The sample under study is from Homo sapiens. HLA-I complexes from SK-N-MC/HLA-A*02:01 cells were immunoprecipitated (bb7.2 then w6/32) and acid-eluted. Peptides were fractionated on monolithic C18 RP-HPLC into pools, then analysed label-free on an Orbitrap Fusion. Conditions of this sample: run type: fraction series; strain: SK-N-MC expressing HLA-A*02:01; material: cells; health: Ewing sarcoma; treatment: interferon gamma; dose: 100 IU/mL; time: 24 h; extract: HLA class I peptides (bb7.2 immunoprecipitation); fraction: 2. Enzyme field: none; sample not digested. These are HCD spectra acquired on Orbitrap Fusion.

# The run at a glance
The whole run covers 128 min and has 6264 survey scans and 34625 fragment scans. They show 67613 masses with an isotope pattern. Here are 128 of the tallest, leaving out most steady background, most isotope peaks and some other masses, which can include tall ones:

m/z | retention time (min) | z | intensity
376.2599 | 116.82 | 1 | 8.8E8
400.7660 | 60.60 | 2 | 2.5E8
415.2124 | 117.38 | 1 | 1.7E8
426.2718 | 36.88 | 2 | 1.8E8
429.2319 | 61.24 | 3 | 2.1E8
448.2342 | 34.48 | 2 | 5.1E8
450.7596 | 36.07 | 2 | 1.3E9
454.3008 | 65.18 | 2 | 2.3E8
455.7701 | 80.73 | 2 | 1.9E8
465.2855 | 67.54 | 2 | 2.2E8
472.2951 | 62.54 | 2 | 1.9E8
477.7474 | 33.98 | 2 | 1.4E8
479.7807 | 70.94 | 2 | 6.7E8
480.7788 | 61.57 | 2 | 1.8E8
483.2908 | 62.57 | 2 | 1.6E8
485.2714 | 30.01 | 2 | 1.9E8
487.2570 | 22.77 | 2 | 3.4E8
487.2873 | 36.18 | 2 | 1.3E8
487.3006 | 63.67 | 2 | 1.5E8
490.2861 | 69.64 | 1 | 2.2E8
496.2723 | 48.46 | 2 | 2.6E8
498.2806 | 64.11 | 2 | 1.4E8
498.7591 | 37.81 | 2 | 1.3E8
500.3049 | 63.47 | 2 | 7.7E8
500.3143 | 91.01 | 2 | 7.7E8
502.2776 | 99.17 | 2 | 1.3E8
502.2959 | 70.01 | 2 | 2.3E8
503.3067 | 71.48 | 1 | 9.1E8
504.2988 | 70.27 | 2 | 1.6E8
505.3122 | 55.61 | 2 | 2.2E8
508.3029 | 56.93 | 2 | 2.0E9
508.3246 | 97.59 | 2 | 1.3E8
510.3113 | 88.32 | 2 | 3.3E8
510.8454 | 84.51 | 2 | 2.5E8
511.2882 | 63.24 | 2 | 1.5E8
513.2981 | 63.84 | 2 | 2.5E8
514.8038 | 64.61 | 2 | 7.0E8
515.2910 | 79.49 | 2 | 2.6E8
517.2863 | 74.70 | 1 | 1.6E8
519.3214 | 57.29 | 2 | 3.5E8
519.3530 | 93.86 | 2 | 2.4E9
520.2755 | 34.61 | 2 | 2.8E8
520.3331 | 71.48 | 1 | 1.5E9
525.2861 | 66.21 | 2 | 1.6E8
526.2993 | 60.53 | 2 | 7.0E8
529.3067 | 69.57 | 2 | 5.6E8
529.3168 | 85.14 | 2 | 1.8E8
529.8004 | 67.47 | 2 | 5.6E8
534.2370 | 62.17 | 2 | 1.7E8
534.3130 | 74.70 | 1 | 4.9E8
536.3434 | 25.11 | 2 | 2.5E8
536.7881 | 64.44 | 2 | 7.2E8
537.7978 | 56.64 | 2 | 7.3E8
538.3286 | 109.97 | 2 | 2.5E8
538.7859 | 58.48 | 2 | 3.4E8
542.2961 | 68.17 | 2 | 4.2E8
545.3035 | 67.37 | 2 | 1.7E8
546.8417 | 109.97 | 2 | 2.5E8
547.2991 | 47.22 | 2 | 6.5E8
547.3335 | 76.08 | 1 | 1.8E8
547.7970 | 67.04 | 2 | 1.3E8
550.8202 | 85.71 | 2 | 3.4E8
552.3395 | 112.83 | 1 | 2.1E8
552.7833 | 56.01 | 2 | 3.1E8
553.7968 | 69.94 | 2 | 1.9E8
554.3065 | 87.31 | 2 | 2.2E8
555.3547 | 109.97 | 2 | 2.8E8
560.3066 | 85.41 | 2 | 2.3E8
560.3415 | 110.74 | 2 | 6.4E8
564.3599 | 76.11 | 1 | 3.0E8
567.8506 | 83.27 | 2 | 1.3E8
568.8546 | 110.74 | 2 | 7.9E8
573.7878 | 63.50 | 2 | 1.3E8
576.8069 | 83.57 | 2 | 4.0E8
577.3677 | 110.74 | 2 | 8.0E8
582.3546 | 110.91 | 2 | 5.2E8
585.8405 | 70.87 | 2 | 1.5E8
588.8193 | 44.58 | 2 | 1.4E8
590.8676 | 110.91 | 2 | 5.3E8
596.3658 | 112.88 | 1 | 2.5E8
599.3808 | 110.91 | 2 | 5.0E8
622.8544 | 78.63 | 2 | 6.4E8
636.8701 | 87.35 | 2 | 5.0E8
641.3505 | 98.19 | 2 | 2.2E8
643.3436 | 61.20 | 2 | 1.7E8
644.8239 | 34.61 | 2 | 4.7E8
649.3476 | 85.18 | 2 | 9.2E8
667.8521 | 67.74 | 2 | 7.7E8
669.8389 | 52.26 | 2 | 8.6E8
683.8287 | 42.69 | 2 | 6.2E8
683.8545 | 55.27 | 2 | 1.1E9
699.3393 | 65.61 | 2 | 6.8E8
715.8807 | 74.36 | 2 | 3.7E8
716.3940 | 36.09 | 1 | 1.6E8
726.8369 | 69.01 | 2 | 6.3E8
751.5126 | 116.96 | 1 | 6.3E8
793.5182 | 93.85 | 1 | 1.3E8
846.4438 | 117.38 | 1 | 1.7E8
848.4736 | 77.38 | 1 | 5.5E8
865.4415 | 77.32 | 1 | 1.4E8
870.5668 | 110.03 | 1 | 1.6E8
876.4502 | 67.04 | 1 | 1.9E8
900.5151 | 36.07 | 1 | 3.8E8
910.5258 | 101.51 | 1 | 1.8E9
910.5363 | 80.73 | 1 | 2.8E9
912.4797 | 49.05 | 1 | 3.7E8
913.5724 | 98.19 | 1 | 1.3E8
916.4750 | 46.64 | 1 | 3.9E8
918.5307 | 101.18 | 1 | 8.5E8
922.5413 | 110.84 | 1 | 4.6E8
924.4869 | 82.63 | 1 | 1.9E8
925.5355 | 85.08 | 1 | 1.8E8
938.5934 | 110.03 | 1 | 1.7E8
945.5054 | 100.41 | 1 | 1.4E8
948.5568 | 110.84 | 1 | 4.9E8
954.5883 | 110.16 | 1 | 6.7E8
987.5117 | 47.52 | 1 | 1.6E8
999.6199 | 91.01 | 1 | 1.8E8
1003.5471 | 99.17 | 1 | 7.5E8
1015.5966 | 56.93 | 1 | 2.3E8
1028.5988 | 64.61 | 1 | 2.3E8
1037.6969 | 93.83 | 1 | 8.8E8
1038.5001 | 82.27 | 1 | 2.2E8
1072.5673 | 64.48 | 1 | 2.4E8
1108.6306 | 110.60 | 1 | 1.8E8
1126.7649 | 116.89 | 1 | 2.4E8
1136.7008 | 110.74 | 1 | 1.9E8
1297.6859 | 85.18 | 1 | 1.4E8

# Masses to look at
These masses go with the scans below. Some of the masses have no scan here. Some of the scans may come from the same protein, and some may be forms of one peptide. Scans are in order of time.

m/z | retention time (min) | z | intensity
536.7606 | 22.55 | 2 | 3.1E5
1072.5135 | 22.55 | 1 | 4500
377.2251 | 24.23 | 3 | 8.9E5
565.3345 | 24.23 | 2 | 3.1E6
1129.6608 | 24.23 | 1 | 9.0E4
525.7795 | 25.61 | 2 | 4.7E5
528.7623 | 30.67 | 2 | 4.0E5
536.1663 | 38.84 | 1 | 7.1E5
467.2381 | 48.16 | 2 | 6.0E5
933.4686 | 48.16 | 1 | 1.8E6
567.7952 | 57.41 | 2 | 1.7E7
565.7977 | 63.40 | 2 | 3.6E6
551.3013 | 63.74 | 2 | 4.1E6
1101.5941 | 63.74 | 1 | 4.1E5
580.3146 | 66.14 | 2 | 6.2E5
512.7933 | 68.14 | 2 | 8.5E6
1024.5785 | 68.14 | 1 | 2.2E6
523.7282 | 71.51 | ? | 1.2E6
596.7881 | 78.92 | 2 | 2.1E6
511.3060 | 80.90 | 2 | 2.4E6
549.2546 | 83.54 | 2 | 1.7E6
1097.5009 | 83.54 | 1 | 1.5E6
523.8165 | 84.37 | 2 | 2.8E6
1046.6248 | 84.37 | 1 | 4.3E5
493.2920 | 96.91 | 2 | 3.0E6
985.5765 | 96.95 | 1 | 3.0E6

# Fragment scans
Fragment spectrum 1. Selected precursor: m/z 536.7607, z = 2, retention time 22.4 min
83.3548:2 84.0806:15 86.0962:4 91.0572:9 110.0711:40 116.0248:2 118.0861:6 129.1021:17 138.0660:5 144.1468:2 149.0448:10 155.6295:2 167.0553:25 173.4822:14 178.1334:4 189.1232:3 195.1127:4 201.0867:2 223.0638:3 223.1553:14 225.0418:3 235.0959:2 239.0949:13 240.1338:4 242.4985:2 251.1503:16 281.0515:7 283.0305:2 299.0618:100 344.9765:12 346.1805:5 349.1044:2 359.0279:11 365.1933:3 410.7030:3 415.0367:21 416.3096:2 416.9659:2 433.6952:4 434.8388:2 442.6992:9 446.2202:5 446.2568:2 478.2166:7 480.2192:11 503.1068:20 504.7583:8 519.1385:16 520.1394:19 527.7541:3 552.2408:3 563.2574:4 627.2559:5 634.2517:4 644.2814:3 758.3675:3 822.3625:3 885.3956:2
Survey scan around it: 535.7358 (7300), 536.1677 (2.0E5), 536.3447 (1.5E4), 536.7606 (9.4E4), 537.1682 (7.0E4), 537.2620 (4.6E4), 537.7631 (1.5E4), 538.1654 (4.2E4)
Best match: HLNDM[Oxidation]KEAV 0.99
Protein: Eukaryotic translation initiation factor 4 gamma 1 (EIF4G1, Q04637)
Peak annotations: imm(K-NH3) = 84.0806, imm(L/I) = 86.0962, imm(H) = 110.0711, y1 = 118.0861, y2 = 189.1232, a2 = 223.1553, b2 = 251.1503, b3 = 365.1933, b7-H2O++ = 433.6952, b7++ = 442.6992, y4 = 446.2568, b8++ = 478.2166, b4 = 480.2192, precursor-CH4SO++ = 504.7583, precursor-H2O++ = 527.7541, b5-CH4SO = 563.2574, b5 = 627.2559, y7-CH4SO = 758.3675, y7 = 822.3625

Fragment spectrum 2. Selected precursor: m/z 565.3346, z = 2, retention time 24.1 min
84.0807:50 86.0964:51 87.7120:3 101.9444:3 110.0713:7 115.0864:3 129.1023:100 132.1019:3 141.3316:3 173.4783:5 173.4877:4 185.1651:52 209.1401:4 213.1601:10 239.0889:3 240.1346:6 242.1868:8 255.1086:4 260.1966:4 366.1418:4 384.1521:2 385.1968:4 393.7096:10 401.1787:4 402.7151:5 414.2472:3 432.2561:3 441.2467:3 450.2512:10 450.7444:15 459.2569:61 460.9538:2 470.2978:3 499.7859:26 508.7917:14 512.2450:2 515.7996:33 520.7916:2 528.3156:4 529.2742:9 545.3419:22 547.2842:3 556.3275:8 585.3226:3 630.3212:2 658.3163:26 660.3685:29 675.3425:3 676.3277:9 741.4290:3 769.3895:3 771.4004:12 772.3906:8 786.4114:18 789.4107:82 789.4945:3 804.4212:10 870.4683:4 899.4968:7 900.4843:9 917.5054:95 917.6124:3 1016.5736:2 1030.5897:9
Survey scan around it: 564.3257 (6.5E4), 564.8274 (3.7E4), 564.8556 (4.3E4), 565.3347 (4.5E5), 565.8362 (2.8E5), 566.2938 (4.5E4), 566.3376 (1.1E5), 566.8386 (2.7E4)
Best match: VLKEDREKL 0.99
Protein: Period circadian protein homolog 2 (PER2, O15055)
Peak annotations: imm(K-NH3) = 84.0807, imm(L/I) = 86.0964, y1 = 132.1019, a2 = 185.1651, b2 = 213.1601, y2-H2O = 242.1868, y2 = 260.1966, EDR internal = 401.1787, REK internal = 414.2472, y7-H2O++ = 450.2512, y7-NH3++ = 450.7444, y7++ = 459.2569, b4 = 470.2978, b8++ = 499.7859, y8++ = 515.7996, y4-NH3 = 528.3156, KEDR internal = 529.2742, y4 = 545.3419, precursor-H2O++ = 556.3275, b5 = 585.3226, y5 = 660.3685, b6 = 741.4290, y6-H2O = 771.4004, y6-NH3 = 772.3906, y6 = 789.4107, b7 = 870.4683, y7-H2O = 899.4968, y7-NH3 = 900.4843, y7 = 917.5054, y8 = 1030.5897

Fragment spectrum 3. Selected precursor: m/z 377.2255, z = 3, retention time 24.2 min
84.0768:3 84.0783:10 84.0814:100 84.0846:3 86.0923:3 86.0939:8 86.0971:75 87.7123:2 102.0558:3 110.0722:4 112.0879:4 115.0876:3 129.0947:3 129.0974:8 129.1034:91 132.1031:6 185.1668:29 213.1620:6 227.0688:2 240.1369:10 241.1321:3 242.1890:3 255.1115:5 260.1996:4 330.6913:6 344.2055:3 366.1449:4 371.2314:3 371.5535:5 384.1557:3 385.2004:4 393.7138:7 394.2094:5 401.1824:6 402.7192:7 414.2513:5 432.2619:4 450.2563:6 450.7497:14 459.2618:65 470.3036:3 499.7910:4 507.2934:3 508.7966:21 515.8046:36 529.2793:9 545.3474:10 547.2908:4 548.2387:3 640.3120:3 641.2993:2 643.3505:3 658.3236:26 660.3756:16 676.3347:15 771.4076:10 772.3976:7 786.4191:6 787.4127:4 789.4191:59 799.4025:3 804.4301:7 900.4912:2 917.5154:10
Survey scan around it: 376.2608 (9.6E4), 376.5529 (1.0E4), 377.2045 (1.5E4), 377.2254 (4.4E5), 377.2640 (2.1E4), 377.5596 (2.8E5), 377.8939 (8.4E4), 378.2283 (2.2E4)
Same neutral mass as scan 2, at another charge and at about the same time. Recurring here: scan 2's y1, y2, y4, y5, y6, y7, y7++ and y8++.
Best match: VLKEDREKL 0.99
Protein: Period circadian protein homolog 2 (PER2, O15055)
Peak annotations: imm(K-NH3) = 84.0814, imm(L/I) = 86.0971, imm(E) = 102.0558, imm(R-NH3) = 112.0879, y1 = 132.1031, a2 = 185.1668, b2 = 213.1620, y2-H2O = 242.1890, y2 = 260.1996, y5++ = 330.6913, y8+++ = 344.2055, y3-H2O = 371.2314, precursor-NH3+++ = 371.5535, EDR internal = 401.1824, REK internal = 414.2513, y7-H2O++ = 450.2563, y7-NH3++ = 450.7497, y7++ = 459.2618, b4 = 470.3036, b8++ = 499.7910, y8-NH3++ = 507.2934, y8++ = 515.8046, KEDR internal = 529.2793, y4 = 545.3474, y5-NH3 = 643.3505, y5 = 660.3756, y6-H2O = 771.4076, y6-NH3 = 772.3976, y6 = 789.4191, y7-NH3 = 900.4912, y7 = 917.5154

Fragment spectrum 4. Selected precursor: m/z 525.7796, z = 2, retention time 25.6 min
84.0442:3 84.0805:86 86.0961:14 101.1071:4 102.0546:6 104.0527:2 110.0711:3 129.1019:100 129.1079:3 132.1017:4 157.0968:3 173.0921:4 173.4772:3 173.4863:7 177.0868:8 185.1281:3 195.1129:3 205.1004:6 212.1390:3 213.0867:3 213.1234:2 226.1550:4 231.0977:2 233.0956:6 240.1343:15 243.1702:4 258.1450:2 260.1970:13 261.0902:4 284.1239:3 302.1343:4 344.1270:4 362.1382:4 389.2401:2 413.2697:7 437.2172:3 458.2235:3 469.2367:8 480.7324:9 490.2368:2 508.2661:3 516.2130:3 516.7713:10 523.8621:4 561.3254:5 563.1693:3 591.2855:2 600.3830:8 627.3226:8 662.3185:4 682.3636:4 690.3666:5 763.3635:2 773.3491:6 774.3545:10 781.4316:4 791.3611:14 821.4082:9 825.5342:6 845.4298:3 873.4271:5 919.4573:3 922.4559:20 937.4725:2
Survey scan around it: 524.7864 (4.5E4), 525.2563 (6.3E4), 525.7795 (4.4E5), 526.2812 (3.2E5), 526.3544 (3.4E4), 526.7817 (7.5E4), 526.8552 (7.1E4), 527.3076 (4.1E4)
Best match: KTMETAEKL 0.99
Protein: SURP and G-patch domain-containing protein 2 (SUGP2, Q8IX01)
Peak annotations: imm(E-H2O) = 84.0442, imm(K-NH3) = 84.0805, imm(L/I) = 86.0961, a1 = 101.1071, imm(E) = 102.0546, imm(M) = 104.0527, y1 = 132.1017, b2-H2O = 212.1390, b2-NH3 = 213.1234, y2-NH3 = 243.1702, y2 = 260.1970, ETA-H2O internal = 284.1239, ETA internal = 302.1343, TME-H2O internal = 344.1270, TME internal = 362.1382, y3 = 389.2401, b4 = 490.2368, precursor-H2O++ = 516.7713, y5 = 561.3254, b5 = 591.2855, b6 = 662.3185, y6 = 690.3666, a7 = 763.3635, b7-H2O = 773.3491, b7 = 791.3611, y7 = 821.4082, b8 = 919.4573, y8 = 922.4559

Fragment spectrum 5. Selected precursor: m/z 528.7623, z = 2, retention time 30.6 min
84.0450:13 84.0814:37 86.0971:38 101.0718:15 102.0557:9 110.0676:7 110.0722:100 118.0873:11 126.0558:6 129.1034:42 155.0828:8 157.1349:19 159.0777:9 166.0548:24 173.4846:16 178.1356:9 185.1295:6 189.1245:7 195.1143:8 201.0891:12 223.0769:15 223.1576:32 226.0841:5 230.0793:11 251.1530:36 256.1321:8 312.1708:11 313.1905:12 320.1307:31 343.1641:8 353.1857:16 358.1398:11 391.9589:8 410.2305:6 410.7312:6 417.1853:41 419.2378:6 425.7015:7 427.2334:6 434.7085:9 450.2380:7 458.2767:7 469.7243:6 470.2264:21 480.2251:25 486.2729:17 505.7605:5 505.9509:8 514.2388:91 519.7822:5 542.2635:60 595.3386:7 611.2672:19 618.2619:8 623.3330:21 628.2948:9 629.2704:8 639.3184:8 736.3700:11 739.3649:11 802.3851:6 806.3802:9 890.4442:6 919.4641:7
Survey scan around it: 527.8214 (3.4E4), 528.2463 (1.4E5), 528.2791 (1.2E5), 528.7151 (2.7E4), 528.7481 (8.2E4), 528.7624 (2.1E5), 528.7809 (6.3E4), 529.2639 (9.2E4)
Relative to scan 1, the neutral mass is about 16.00 Da lighter. Shared peaks include that scan's b2, b4, y1 and y2. Shifted by that mass, divided by the ion's charge: scan 1's b5 to 611.2672, b7++ to 434.7085, b8++ to 470.2264, y7 to 806.3802.
Best match: HLNDMKEAV 0.99
Protein: Eukaryotic translation initiation factor 4 gamma 1 (EIF4G1, Q04637)
Peak annotations: imm(E-H2O) = 84.0450, imm(K-NH3) = 84.0814, imm(L/I) = 86.0971, imm(E) = 102.0557, imm(H) = 110.0722, y1 = 118.0873, y2 = 189.1245, a2 = 223.1576, b2 = 251.1530, LND internal = 343.1641, b7-H2O++ = 425.7015, b7++ = 434.7085, b8++ = 470.2264, b4 = 480.2251, b5 = 611.2672, b6 = 739.3649, y7 = 806.3802, y8 = 919.4641

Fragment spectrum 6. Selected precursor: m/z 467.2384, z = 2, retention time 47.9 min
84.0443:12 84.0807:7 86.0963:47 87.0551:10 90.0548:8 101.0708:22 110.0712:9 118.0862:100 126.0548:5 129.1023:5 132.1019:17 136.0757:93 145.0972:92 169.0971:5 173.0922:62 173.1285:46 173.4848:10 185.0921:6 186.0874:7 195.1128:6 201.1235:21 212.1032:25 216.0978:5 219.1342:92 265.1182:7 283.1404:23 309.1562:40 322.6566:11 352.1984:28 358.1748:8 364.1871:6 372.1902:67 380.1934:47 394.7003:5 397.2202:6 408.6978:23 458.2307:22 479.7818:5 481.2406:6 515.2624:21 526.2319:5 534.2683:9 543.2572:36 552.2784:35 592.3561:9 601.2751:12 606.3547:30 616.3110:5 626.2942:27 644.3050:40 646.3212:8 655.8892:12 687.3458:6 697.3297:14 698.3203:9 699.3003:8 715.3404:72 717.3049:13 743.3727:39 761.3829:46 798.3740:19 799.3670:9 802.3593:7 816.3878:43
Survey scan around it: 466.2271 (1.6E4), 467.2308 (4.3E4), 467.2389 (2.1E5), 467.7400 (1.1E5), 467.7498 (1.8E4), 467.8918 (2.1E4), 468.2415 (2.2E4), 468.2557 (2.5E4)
Best match: TAPPNAYTV 0.99
Protein: Dolichyl-diphosphooligosaccharide--protein glycosyltransferase 48 kDa subunit (DDOST, P39656)
Peak annotations: imm(N) = 87.0551, y1 = 118.0862, imm(Y) = 136.0757, a2 = 145.0972, AP internal = 169.0971, b2 = 173.0922, NA internal = 186.0874, PP internal = 195.1128, y2-H2O = 201.1235, PN internal = 212.1032, y2 = 219.1342, YT internal = 265.1182, PNA internal = 283.1404, PPN internal = 309.1562, y3-H2O = 364.1871, APPN internal = 380.1934, precursor-H2O++ = 458.2307, b5 = 481.2406, b6-H2O = 534.2683, PPNAY internal = 543.2572, b6 = 552.2784, PPNAYT internal = 644.3050, y6-H2O = 646.3212, a7 = 687.3458, b7-H2O = 697.3297, b7-NH3 = 698.3203, b7 = 715.3404, y7-H2O = 743.3727, y7 = 761.3829, b8-H2O = 798.3740, b8-NH3 = 799.3670, b8 = 816.3878

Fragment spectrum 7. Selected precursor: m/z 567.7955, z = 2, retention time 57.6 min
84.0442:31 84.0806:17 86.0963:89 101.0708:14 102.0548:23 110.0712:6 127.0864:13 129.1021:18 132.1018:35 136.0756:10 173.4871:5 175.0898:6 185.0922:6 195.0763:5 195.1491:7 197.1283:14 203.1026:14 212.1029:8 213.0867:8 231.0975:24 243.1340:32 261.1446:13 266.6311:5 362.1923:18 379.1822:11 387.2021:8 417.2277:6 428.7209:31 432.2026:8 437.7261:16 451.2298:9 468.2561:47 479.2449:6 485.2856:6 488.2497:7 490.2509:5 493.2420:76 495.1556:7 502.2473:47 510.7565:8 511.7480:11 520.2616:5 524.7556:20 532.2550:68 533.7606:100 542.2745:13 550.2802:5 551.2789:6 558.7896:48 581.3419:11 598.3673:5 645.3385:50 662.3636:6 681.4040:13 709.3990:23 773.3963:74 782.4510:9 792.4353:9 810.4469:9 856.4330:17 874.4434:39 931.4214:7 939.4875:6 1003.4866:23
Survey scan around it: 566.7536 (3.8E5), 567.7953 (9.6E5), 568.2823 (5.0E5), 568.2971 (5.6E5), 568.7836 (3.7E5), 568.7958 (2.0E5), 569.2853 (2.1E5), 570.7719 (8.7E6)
Best match: ELKDRMTEL 0.80 / PGNFPFITEI 0.10 / something else 0.10
Protein: Noelin-2 (OLFM2, O95897), if the peptide is right
Peak annotations (top candidate): imm(E-H2O) = 84.0442, imm(K-NH3) = 84.0806, imm(L/I) = 86.0963, a1 = 102.0548, y1 = 132.1018, TE-CO internal = 203.1026, TE-H2O internal = 213.0867, TE internal = 231.0975, b2 = 243.1340, y2 = 261.1446, y3 = 362.1923, b6++ = 387.2021, b7-H2O++ = 428.7209, b7++ = 437.7261, b8++ = 502.2473, precursor-H2O++ = 558.7896, b6 = 773.3963, b7-H2O = 856.4330, b7 = 874.4434, b8 = 1003.4866

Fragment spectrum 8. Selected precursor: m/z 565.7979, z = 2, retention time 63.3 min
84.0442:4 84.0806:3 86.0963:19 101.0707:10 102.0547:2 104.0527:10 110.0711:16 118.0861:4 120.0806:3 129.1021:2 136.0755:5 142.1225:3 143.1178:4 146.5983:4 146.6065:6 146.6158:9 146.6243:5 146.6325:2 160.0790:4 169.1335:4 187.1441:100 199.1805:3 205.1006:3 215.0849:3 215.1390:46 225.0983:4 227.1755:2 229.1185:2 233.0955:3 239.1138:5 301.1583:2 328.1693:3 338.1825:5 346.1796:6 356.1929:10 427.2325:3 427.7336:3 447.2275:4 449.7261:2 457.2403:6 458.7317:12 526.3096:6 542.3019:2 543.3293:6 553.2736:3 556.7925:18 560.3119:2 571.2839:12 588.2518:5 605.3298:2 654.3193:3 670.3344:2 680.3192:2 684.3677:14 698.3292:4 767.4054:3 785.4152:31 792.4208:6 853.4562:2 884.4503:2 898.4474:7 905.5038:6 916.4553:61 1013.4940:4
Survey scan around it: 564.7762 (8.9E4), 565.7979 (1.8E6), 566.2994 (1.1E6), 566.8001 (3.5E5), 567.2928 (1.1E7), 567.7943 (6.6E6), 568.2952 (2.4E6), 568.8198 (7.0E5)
Best match: TLMTLNTHSL 0.99
Protein: NADH-ubiquinone oxidoreductase chain 4L (MT-ND4L, P03901)
Peak annotations: imm(L/I) = 86.0963, imm(M) = 104.0527, imm(H) = 110.0711, a2 = 187.1441, MT-CO internal = 205.1006, MT-H2O internal = 215.0849, b2 = 215.1390, HS internal = 225.0983, MT internal = 233.0955, TH internal = 239.1138, b3-H2O = 328.1693, y3-H2O = 338.1825, b3 = 346.1796, y3 = 356.1929, b4 = 447.2275, y8-H2O++ = 449.7261, y4 = 457.2403, y8++ = 458.7317, b5-H2O = 542.3019, y5-H2O = 553.2736, precursor-H2O++ = 556.7925, b5 = 560.3119, y5 = 571.2839, y6 = 684.3677, y7-H2O = 767.4054, y7 = 785.4152, y8-H2O = 898.4474, y8 = 916.4553

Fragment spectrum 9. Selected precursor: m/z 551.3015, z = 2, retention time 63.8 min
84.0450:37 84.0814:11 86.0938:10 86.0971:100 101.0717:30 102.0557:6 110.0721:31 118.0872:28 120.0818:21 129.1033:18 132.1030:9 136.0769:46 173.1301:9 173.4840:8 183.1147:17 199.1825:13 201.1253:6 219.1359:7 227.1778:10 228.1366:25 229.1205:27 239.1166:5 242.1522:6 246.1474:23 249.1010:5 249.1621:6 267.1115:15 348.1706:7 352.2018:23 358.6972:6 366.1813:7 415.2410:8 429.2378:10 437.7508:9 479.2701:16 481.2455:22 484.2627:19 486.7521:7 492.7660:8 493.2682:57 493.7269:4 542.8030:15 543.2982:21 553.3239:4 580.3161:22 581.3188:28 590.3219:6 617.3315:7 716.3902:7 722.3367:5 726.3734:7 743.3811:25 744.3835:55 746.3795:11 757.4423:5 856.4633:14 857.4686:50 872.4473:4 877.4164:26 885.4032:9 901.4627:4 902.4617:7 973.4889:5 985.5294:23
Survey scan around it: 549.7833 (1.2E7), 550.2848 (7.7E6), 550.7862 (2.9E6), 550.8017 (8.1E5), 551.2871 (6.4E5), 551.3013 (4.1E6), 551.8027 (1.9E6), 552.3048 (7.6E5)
Best match: TLHEVYLQV 0.99
Protein: mRNA-decapping enzyme 1A (DCP1A, Q9NPI6)
Peak annotations: imm(E-H2O) = 84.0450, imm(L/I) = 86.0971, imm(Q) = 101.0717, imm(E) = 102.0557, imm(H) = 110.0721, y1 = 118.0872, imm(Y) = 136.0769, y2-H2O = 228.1366, y2-NH3 = 229.1205, y2 = 246.1474, HEV-H2O internal = 348.1706, b3 = 352.2018, HEV internal = 366.1813, LHEV internal = 479.2701, b4 = 481.2455, b8++ = 492.7660, b5 = 580.3161, b6 = 743.3811, b7 = 856.4633

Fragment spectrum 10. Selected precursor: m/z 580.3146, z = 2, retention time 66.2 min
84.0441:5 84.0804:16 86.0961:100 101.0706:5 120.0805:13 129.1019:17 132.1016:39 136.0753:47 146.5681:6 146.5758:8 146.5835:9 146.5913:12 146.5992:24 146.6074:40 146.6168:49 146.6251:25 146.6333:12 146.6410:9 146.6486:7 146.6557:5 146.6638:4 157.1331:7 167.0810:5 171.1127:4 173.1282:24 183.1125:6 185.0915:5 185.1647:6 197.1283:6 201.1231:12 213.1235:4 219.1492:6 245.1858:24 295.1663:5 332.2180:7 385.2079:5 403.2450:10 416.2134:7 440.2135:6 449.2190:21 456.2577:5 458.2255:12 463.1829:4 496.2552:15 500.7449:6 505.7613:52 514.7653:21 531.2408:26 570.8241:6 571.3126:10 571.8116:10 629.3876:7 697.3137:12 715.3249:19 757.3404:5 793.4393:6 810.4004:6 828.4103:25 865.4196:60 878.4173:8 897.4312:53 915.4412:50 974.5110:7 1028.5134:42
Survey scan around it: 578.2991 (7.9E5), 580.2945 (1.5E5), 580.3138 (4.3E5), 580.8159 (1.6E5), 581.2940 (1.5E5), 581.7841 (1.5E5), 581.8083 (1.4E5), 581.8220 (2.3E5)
Best match: KTADDPSLSLI 0.99
Protein: Dolichyl-diphosphooligosaccharide--protein glycosyltransferase 48 kDa subunit (DDOST, P39656)
Peak annotations: imm(K-NH3) = 84.0804, imm(L/I) = 86.0961, y1 = 132.1016, PS-H2O internal = 167.0810, SL-CO internal = 173.1282, SL-H2O internal = 183.1125, PS internal = 185.0915, SL internal = 201.1231, b2-NH3 = 213.1235, y2 = 245.1858, y3 = 332.2180, PSLS internal = 385.2079, b4 = 416.2134, b9-H2O++ = 449.2190, b9++ = 458.2255, b10-H2O++ = 505.7613, b10++ = 514.7653, b5 = 531.2408, precursor-H2O++ = 571.3126, precursor-H2O++ 13C = 571.8116, y6 = 629.3876, b7-H2O = 697.3137, b7 = 715.3249, b8-H2O = 810.4004, b8 = 828.4103, b9-H2O = 897.4312, b9 = 915.4412

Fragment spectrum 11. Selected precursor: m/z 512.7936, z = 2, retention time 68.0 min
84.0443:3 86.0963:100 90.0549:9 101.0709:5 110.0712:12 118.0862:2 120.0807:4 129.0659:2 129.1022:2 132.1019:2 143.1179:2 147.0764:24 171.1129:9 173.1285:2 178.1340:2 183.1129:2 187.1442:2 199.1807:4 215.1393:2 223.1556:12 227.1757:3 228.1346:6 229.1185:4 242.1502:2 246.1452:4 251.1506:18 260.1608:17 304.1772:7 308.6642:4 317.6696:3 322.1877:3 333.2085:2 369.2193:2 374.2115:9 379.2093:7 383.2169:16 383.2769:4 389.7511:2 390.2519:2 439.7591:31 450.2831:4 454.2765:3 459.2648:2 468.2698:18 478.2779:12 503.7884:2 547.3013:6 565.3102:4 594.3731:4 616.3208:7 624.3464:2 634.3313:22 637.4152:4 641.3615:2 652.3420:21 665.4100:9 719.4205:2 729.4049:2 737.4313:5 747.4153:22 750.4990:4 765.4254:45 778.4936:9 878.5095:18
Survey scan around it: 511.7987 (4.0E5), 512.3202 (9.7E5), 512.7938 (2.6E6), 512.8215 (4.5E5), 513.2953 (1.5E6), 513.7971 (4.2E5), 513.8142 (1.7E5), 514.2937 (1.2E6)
Best match: HLAGVSSILGA 0.99
Protein: Cytochrome c oxidase subunit 1 (MT-CO1, P00395)
Peak annotations: imm(L/I) = 86.0963, y1 = 90.0549, imm(H) = 110.0712, y2-H2O = 129.0659, LG-CO internal = 143.1179, y2 = 147.0764, LG internal = 171.1129, IL-CO internal = 199.1807, a2 = 223.1556, IL internal = 227.1757, AGV internal = 228.1346, y3-H2O = 242.1502, b2 = 251.1506, y3 = 260.1608, b3-H2O = 304.1772, b7-H2O++ = 317.6696, b3 = 322.1877, b8-H2O++ = 374.2115, b4 = 379.2093, b8++ = 383.2169, b9++ = 439.7591, a5 = 450.2831, b10-H2O++ = 459.2648, b10++ = 468.2698, b5 = 478.2779, precursor-H2O++ = 503.7884, b6 = 565.3102, a7 = 624.3464, b7-H2O = 634.3313, b7 = 652.3420, a8 = 737.4313, b8-H2O = 747.4153, b8 = 765.4254, b9 = 878.5095
Probably mixed in: RLIPNAIQV [z=2] - y1 = 118.0862, y2 = 246.1452, b3 = 383.2769, b5 = 594.3731, y6 = 641.3615, b6 = 665.4100, b7 = 778.4936

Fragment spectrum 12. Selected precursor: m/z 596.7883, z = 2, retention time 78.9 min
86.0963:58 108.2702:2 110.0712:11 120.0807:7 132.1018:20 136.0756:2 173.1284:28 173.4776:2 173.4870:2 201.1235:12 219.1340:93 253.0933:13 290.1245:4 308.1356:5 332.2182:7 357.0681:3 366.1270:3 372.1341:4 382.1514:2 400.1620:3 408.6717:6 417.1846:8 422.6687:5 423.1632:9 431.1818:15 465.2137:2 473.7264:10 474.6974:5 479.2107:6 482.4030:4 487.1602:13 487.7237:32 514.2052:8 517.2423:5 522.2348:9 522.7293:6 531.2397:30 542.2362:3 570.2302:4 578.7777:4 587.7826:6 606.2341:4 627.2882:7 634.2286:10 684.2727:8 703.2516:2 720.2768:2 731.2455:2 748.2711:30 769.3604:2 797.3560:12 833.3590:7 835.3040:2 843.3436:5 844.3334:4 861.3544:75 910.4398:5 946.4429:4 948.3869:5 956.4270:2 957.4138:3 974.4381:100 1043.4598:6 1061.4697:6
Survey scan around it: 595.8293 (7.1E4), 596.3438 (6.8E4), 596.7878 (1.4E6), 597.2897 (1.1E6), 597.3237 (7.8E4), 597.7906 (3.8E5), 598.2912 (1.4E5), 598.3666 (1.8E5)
Best match: SM[Oxidation]HDFNLISI 0.99
Protein: Polycomb protein SUZ12 (SUZ12, Q15022)
Peak annotations: imm(L/I) = 86.0963, imm(H) = 110.0712, imm(F) = 120.0807, y1 = 132.1018, y2-H2O = 201.1235, y2 = 219.1340, HD internal = 253.0933, b3-CH4SO = 308.1356, y3 = 332.2182, b6-NH3++ = 366.1270, b3 = 372.1341, HDF internal = 400.1620, b7-NH3++ = 422.6687, b4-CH4SO = 423.1632, b7++ = 431.1818, b8-NH3++ = 479.2107, b4 = 487.1602, b8++ = 487.7237, HDFN internal = 514.2052, b9-H2O++ = 522.2348, b9-NH3++ = 522.7293, b9++ = 531.2397, b5-CH4SO = 570.2302, precursor-H2O++ = 587.7826, a5 = 606.2341, b5 = 634.2286, b6-CH4SO = 684.2727, a6 = 720.2768, b6-NH3 = 731.2455, b6 = 748.2711, b7-CH4SO = 797.3560, a7 = 833.3590, b7-H2O = 843.3436, b7-NH3 = 844.3334, b7 = 861.3544, b8-CH4SO = 910.4398, a8 = 946.4429, b8-H2O = 956.4270, b8-NH3 = 957.4138, b8 = 974.4381, b9-H2O = 1043.4598, b9 = 1061.4697

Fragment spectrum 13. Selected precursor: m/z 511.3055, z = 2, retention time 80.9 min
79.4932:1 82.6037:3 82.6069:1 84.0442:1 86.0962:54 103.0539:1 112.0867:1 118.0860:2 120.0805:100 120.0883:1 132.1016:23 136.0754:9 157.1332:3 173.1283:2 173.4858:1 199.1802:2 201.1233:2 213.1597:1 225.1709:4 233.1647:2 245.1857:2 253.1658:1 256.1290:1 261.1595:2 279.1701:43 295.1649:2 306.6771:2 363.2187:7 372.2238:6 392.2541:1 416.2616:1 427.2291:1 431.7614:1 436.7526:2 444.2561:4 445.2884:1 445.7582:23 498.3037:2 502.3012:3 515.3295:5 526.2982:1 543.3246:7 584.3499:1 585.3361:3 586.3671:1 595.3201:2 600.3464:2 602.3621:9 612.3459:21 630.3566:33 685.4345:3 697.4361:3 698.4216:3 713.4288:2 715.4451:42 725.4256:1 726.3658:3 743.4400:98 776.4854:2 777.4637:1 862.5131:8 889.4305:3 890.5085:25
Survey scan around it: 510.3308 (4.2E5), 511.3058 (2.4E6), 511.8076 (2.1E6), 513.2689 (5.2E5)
Best match: RISSVSIFL 0.99
Protein: Type 2 DNA topoisomerase 6 subunit B-like (TOP6BL, Q8N6T0)
Peak annotations: imm(L/I) = 86.0962, imm(R-NH3) = 112.0867, imm(F) = 120.0805, y1 = 132.1016, IS-CO internal = 173.1283, IS internal = 201.1233, b2-NH3 = 253.1658, y2-H2O = 261.1595, y2 = 279.1701, b6-H2O++ = 306.6771, b7-H2O++ = 363.2187, b7++ = 372.2238, y3 = 392.2541, a4 = 416.2616, b4-NH3 = 427.2291, b8-H2O++ = 436.7526, b4 = 444.2561, b8++ = 445.7582, precursor-H2O++ = 502.3012, a5 = 515.3295, b5-NH3 = 526.2982, b5 = 543.3246, a6 = 602.3621, b6-H2O = 612.3459, b6 = 630.3566, a7 = 715.4451, b7-H2O = 725.4256, b7 = 743.4400, a8 = 862.5131, b8 = 890.5085

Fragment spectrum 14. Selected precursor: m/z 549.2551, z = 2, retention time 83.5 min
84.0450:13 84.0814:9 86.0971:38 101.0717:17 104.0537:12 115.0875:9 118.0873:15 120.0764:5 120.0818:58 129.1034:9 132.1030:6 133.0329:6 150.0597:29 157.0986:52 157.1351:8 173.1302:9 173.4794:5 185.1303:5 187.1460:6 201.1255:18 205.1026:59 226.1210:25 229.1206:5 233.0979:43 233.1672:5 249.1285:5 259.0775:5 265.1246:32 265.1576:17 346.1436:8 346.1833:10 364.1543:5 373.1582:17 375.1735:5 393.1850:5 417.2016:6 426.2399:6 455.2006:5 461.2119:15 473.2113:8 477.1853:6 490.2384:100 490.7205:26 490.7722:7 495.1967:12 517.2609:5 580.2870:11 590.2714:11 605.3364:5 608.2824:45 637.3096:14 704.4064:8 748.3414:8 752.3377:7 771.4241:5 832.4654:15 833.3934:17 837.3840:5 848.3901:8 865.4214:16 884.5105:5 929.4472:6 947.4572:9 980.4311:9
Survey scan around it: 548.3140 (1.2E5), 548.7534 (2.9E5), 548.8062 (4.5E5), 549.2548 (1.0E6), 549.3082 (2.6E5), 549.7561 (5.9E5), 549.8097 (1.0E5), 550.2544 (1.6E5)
Best match: TMIDFPQM[Oxidation]V 0.99
Protein: Serine/threonine-protein kinase RIO2 (RIOK2, Q9BVS4)
Peak annotations: imm(Q-NH3) = 84.0450, imm(L/I) = 86.0971, imm(Q) = 101.0717, imm(M) = 104.0537, y1 = 118.0873, imm(F) = 120.0818, y2-CH4SO = 201.1255, a2 = 205.1026, PQ internal = 226.1210, ID internal = 229.1206, b2 = 233.0979, y2 = 265.1246, b3 = 346.1833, PQM[Oxidation] internal = 373.1582, y3-H2O = 375.1735, y3 = 393.1850, y4-CH4SO = 426.2399, b4 = 461.2119, y4-NH3 = 473.2113, y4 = 490.2384, precursor-CH4SO++ = 517.2609, a5 = 580.2870, b5-H2O = 590.2714, b5 = 608.2824, y5 = 637.3096, y6 = 752.3377, b7 = 833.3934, y7-NH3 = 848.3901, y7 = 865.4214, b8 = 980.4311

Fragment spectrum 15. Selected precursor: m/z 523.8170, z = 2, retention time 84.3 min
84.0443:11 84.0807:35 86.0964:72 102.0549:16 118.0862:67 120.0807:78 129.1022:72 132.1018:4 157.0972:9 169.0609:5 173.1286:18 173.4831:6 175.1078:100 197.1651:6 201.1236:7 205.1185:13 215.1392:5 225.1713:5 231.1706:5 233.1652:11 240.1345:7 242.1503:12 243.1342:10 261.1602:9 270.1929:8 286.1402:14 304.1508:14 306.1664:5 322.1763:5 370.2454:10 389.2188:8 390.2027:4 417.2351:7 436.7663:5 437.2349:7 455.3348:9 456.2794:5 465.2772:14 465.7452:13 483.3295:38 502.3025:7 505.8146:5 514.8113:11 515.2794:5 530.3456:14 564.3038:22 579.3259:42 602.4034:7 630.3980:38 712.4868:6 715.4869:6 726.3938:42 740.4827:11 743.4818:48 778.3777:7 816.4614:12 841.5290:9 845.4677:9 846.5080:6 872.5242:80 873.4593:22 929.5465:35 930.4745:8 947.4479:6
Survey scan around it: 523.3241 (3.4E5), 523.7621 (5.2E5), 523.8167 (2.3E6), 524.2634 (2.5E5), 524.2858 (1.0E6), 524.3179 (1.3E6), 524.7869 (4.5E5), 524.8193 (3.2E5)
Best match: KLGAIFLEGV 0.99
Protein: mRNA-capping enzyme (RNGTT, O60942)
Peak annotations: imm(E-H2O) = 84.0443, imm(K-NH3) = 84.0807, imm(L/I) = 86.0964, imm(E) = 102.0549, y1 = 118.0862, imm(F) = 120.0807, y2-H2O = 157.0972, y2 = 175.1078, LE-CO internal = 215.1392, b5-H2O++ = 233.1652, LGA internal = 242.1503, LE internal = 243.1342, IF internal = 261.1602, y3-H2O = 286.1402, y3 = 304.1508, b4 = 370.2454, GAIF internal = 389.2188, FLE internal = 390.2027, y4 = 417.2351, b8++ = 436.7663, a5 = 455.3348, b9++ = 465.2772, b5 = 483.3295, precursor-H2O++ = 514.8113, y5 = 564.3038, a6 = 602.4034, b6 = 630.3980, a7 = 715.4869, b7 = 743.4818, b8 = 872.5242, b9 = 929.5465
Probably mixed in: RLPPDFFGV [z=2] - b2 = 270.1929, y3 = 322.1763, b5 = 579.3259, b6 = 726.3938, y7 = 778.3777, b7 = 873.4593

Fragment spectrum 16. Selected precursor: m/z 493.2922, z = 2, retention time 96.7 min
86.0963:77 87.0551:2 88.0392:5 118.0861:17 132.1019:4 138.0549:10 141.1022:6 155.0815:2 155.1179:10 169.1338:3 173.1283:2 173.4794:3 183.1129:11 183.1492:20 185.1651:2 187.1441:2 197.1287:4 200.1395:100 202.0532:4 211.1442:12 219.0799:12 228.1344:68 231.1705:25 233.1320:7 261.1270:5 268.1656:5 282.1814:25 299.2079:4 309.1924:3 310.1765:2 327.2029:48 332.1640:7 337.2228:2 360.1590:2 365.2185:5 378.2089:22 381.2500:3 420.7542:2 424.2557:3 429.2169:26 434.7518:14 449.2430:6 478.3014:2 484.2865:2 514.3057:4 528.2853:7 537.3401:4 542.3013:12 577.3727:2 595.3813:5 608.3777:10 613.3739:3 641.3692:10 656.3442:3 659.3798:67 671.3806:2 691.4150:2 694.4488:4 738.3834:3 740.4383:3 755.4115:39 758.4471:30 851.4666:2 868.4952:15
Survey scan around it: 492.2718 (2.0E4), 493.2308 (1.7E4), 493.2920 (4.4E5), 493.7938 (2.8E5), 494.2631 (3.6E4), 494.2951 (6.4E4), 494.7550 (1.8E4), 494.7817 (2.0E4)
Best match: NIVPIAM[Oxidation]LV 0.99
Protein: NADH-ubiquinone oxidoreductase chain 4L (MT-ND4L, P03901)
Peak annotations: imm(L/I) = 86.0963, a1 = 87.0551, y1 = 118.0861, VP-CO internal = 169.1338, PI-CO internal = 183.1492, VP internal = 197.1287, a2 = 200.1395, PI internal = 211.1442, AM[Oxidation] internal = 219.0799, b2 = 228.1344, y2 = 231.1705, M[Oxidation]L-CO internal = 233.1320, M[Oxidation]L internal = 261.1270, PIA internal = 282.1814, a3 = 299.2079, b3-H2O = 309.1924, b3-NH3 = 310.1765, b3 = 327.2029, IAM[Oxidation] internal = 332.1640, y3 = 378.2089, VPIA internal = 381.2500, b4 = 424.2557, PIAM[Oxidation] internal = 429.2169, y4 = 449.2430, precursor-H2O++ = 484.2865, b5 = 537.3401, PIAM[Oxidation]L internal = 542.3013, y6-CH4SO = 595.3813, b6 = 608.3777, y6 = 659.3798, b7-CH4SO = 691.4150, y7-CH4SO = 694.4488, b7-NH3 = 738.3834, b7 = 755.4115, y7 = 758.4471, b8-NH3 = 851.4666, b8 = 868.4952

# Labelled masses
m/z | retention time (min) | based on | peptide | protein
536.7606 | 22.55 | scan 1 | HLNDM[Oxidation]KEAV | EIF4G1
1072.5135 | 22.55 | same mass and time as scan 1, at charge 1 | HLNDM[Oxidation]KEAV | EIF4G1
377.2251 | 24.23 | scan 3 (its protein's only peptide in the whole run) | VLKEDREKL | PER2 (rests on one peptide)
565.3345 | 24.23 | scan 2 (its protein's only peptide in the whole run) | VLKEDREKL | PER2 (rests on one peptide)
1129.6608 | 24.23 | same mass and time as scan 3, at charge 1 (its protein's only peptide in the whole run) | VLKEDREKL | PER2 (rests on one peptide)
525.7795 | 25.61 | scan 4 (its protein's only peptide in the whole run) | KTMETAEKL | SUGP2 (rests on one peptide)
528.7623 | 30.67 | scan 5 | HLNDMKEAV | EIF4G1
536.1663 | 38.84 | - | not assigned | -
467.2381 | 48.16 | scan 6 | TAPPNAYTV | DDOST
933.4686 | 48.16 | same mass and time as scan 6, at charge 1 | TAPPNAYTV | DDOST
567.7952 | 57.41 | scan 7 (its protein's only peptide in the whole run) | ELKDRMTEL (uncertain) | OLFM2, if the peptide is right (rests on one peptide)
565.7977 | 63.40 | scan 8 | TLMTLNTHSL | MT-ND4L
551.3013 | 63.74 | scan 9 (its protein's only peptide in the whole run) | TLHEVYLQV | DCP1A (rests on one peptide)
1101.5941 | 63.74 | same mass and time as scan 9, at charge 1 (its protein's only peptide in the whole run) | TLHEVYLQV | DCP1A (rests on one peptide)
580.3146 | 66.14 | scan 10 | KTADDPSLSLI | DDOST
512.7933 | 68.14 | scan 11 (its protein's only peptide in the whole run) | HLAGVSSILGA | MT-CO1 (rests on one peptide)
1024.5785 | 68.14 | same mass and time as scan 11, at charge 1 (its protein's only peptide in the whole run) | HLAGVSSILGA | MT-CO1 (rests on one peptide)
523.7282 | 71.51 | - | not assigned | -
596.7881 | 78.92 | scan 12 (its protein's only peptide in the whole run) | SM[Oxidation]HDFNLISI | SUZ12 (rests on one peptide)
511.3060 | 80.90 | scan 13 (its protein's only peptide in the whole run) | RISSVSIFL | TOP6BL (rests on one peptide)
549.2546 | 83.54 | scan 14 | TMIDFPQM[Oxidation]V | RIOK2
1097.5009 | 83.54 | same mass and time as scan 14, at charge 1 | TMIDFPQM[Oxidation]V | RIOK2
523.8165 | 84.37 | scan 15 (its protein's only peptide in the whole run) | KLGAIFLEGV | RNGTT (rests on one peptide)
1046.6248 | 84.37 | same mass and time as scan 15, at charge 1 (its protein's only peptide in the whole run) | KLGAIFLEGV | RNGTT (rests on one peptide)
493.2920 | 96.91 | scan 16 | NIVPIAM[Oxidation]LV | MT-ND4L
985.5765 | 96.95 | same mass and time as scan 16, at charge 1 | NIVPIAM[Oxidation]LV | MT-ND4L

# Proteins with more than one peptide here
- Scans 6 and 10: 2 peptides of Dolichyl-diphosphooligosaccharide--protein glycosyltransferase 48 kDa subunit (DDOST, P39656). These scans cover residues 77-87 and 319-327 of its 456 residues.
- Scans 8 and 16: 2 peptides of NADH-ubiquinone oxidoreductase chain 4L (MT-ND4L, P03901). These scans cover residues 45-54 and 57-65 of its 98 residues.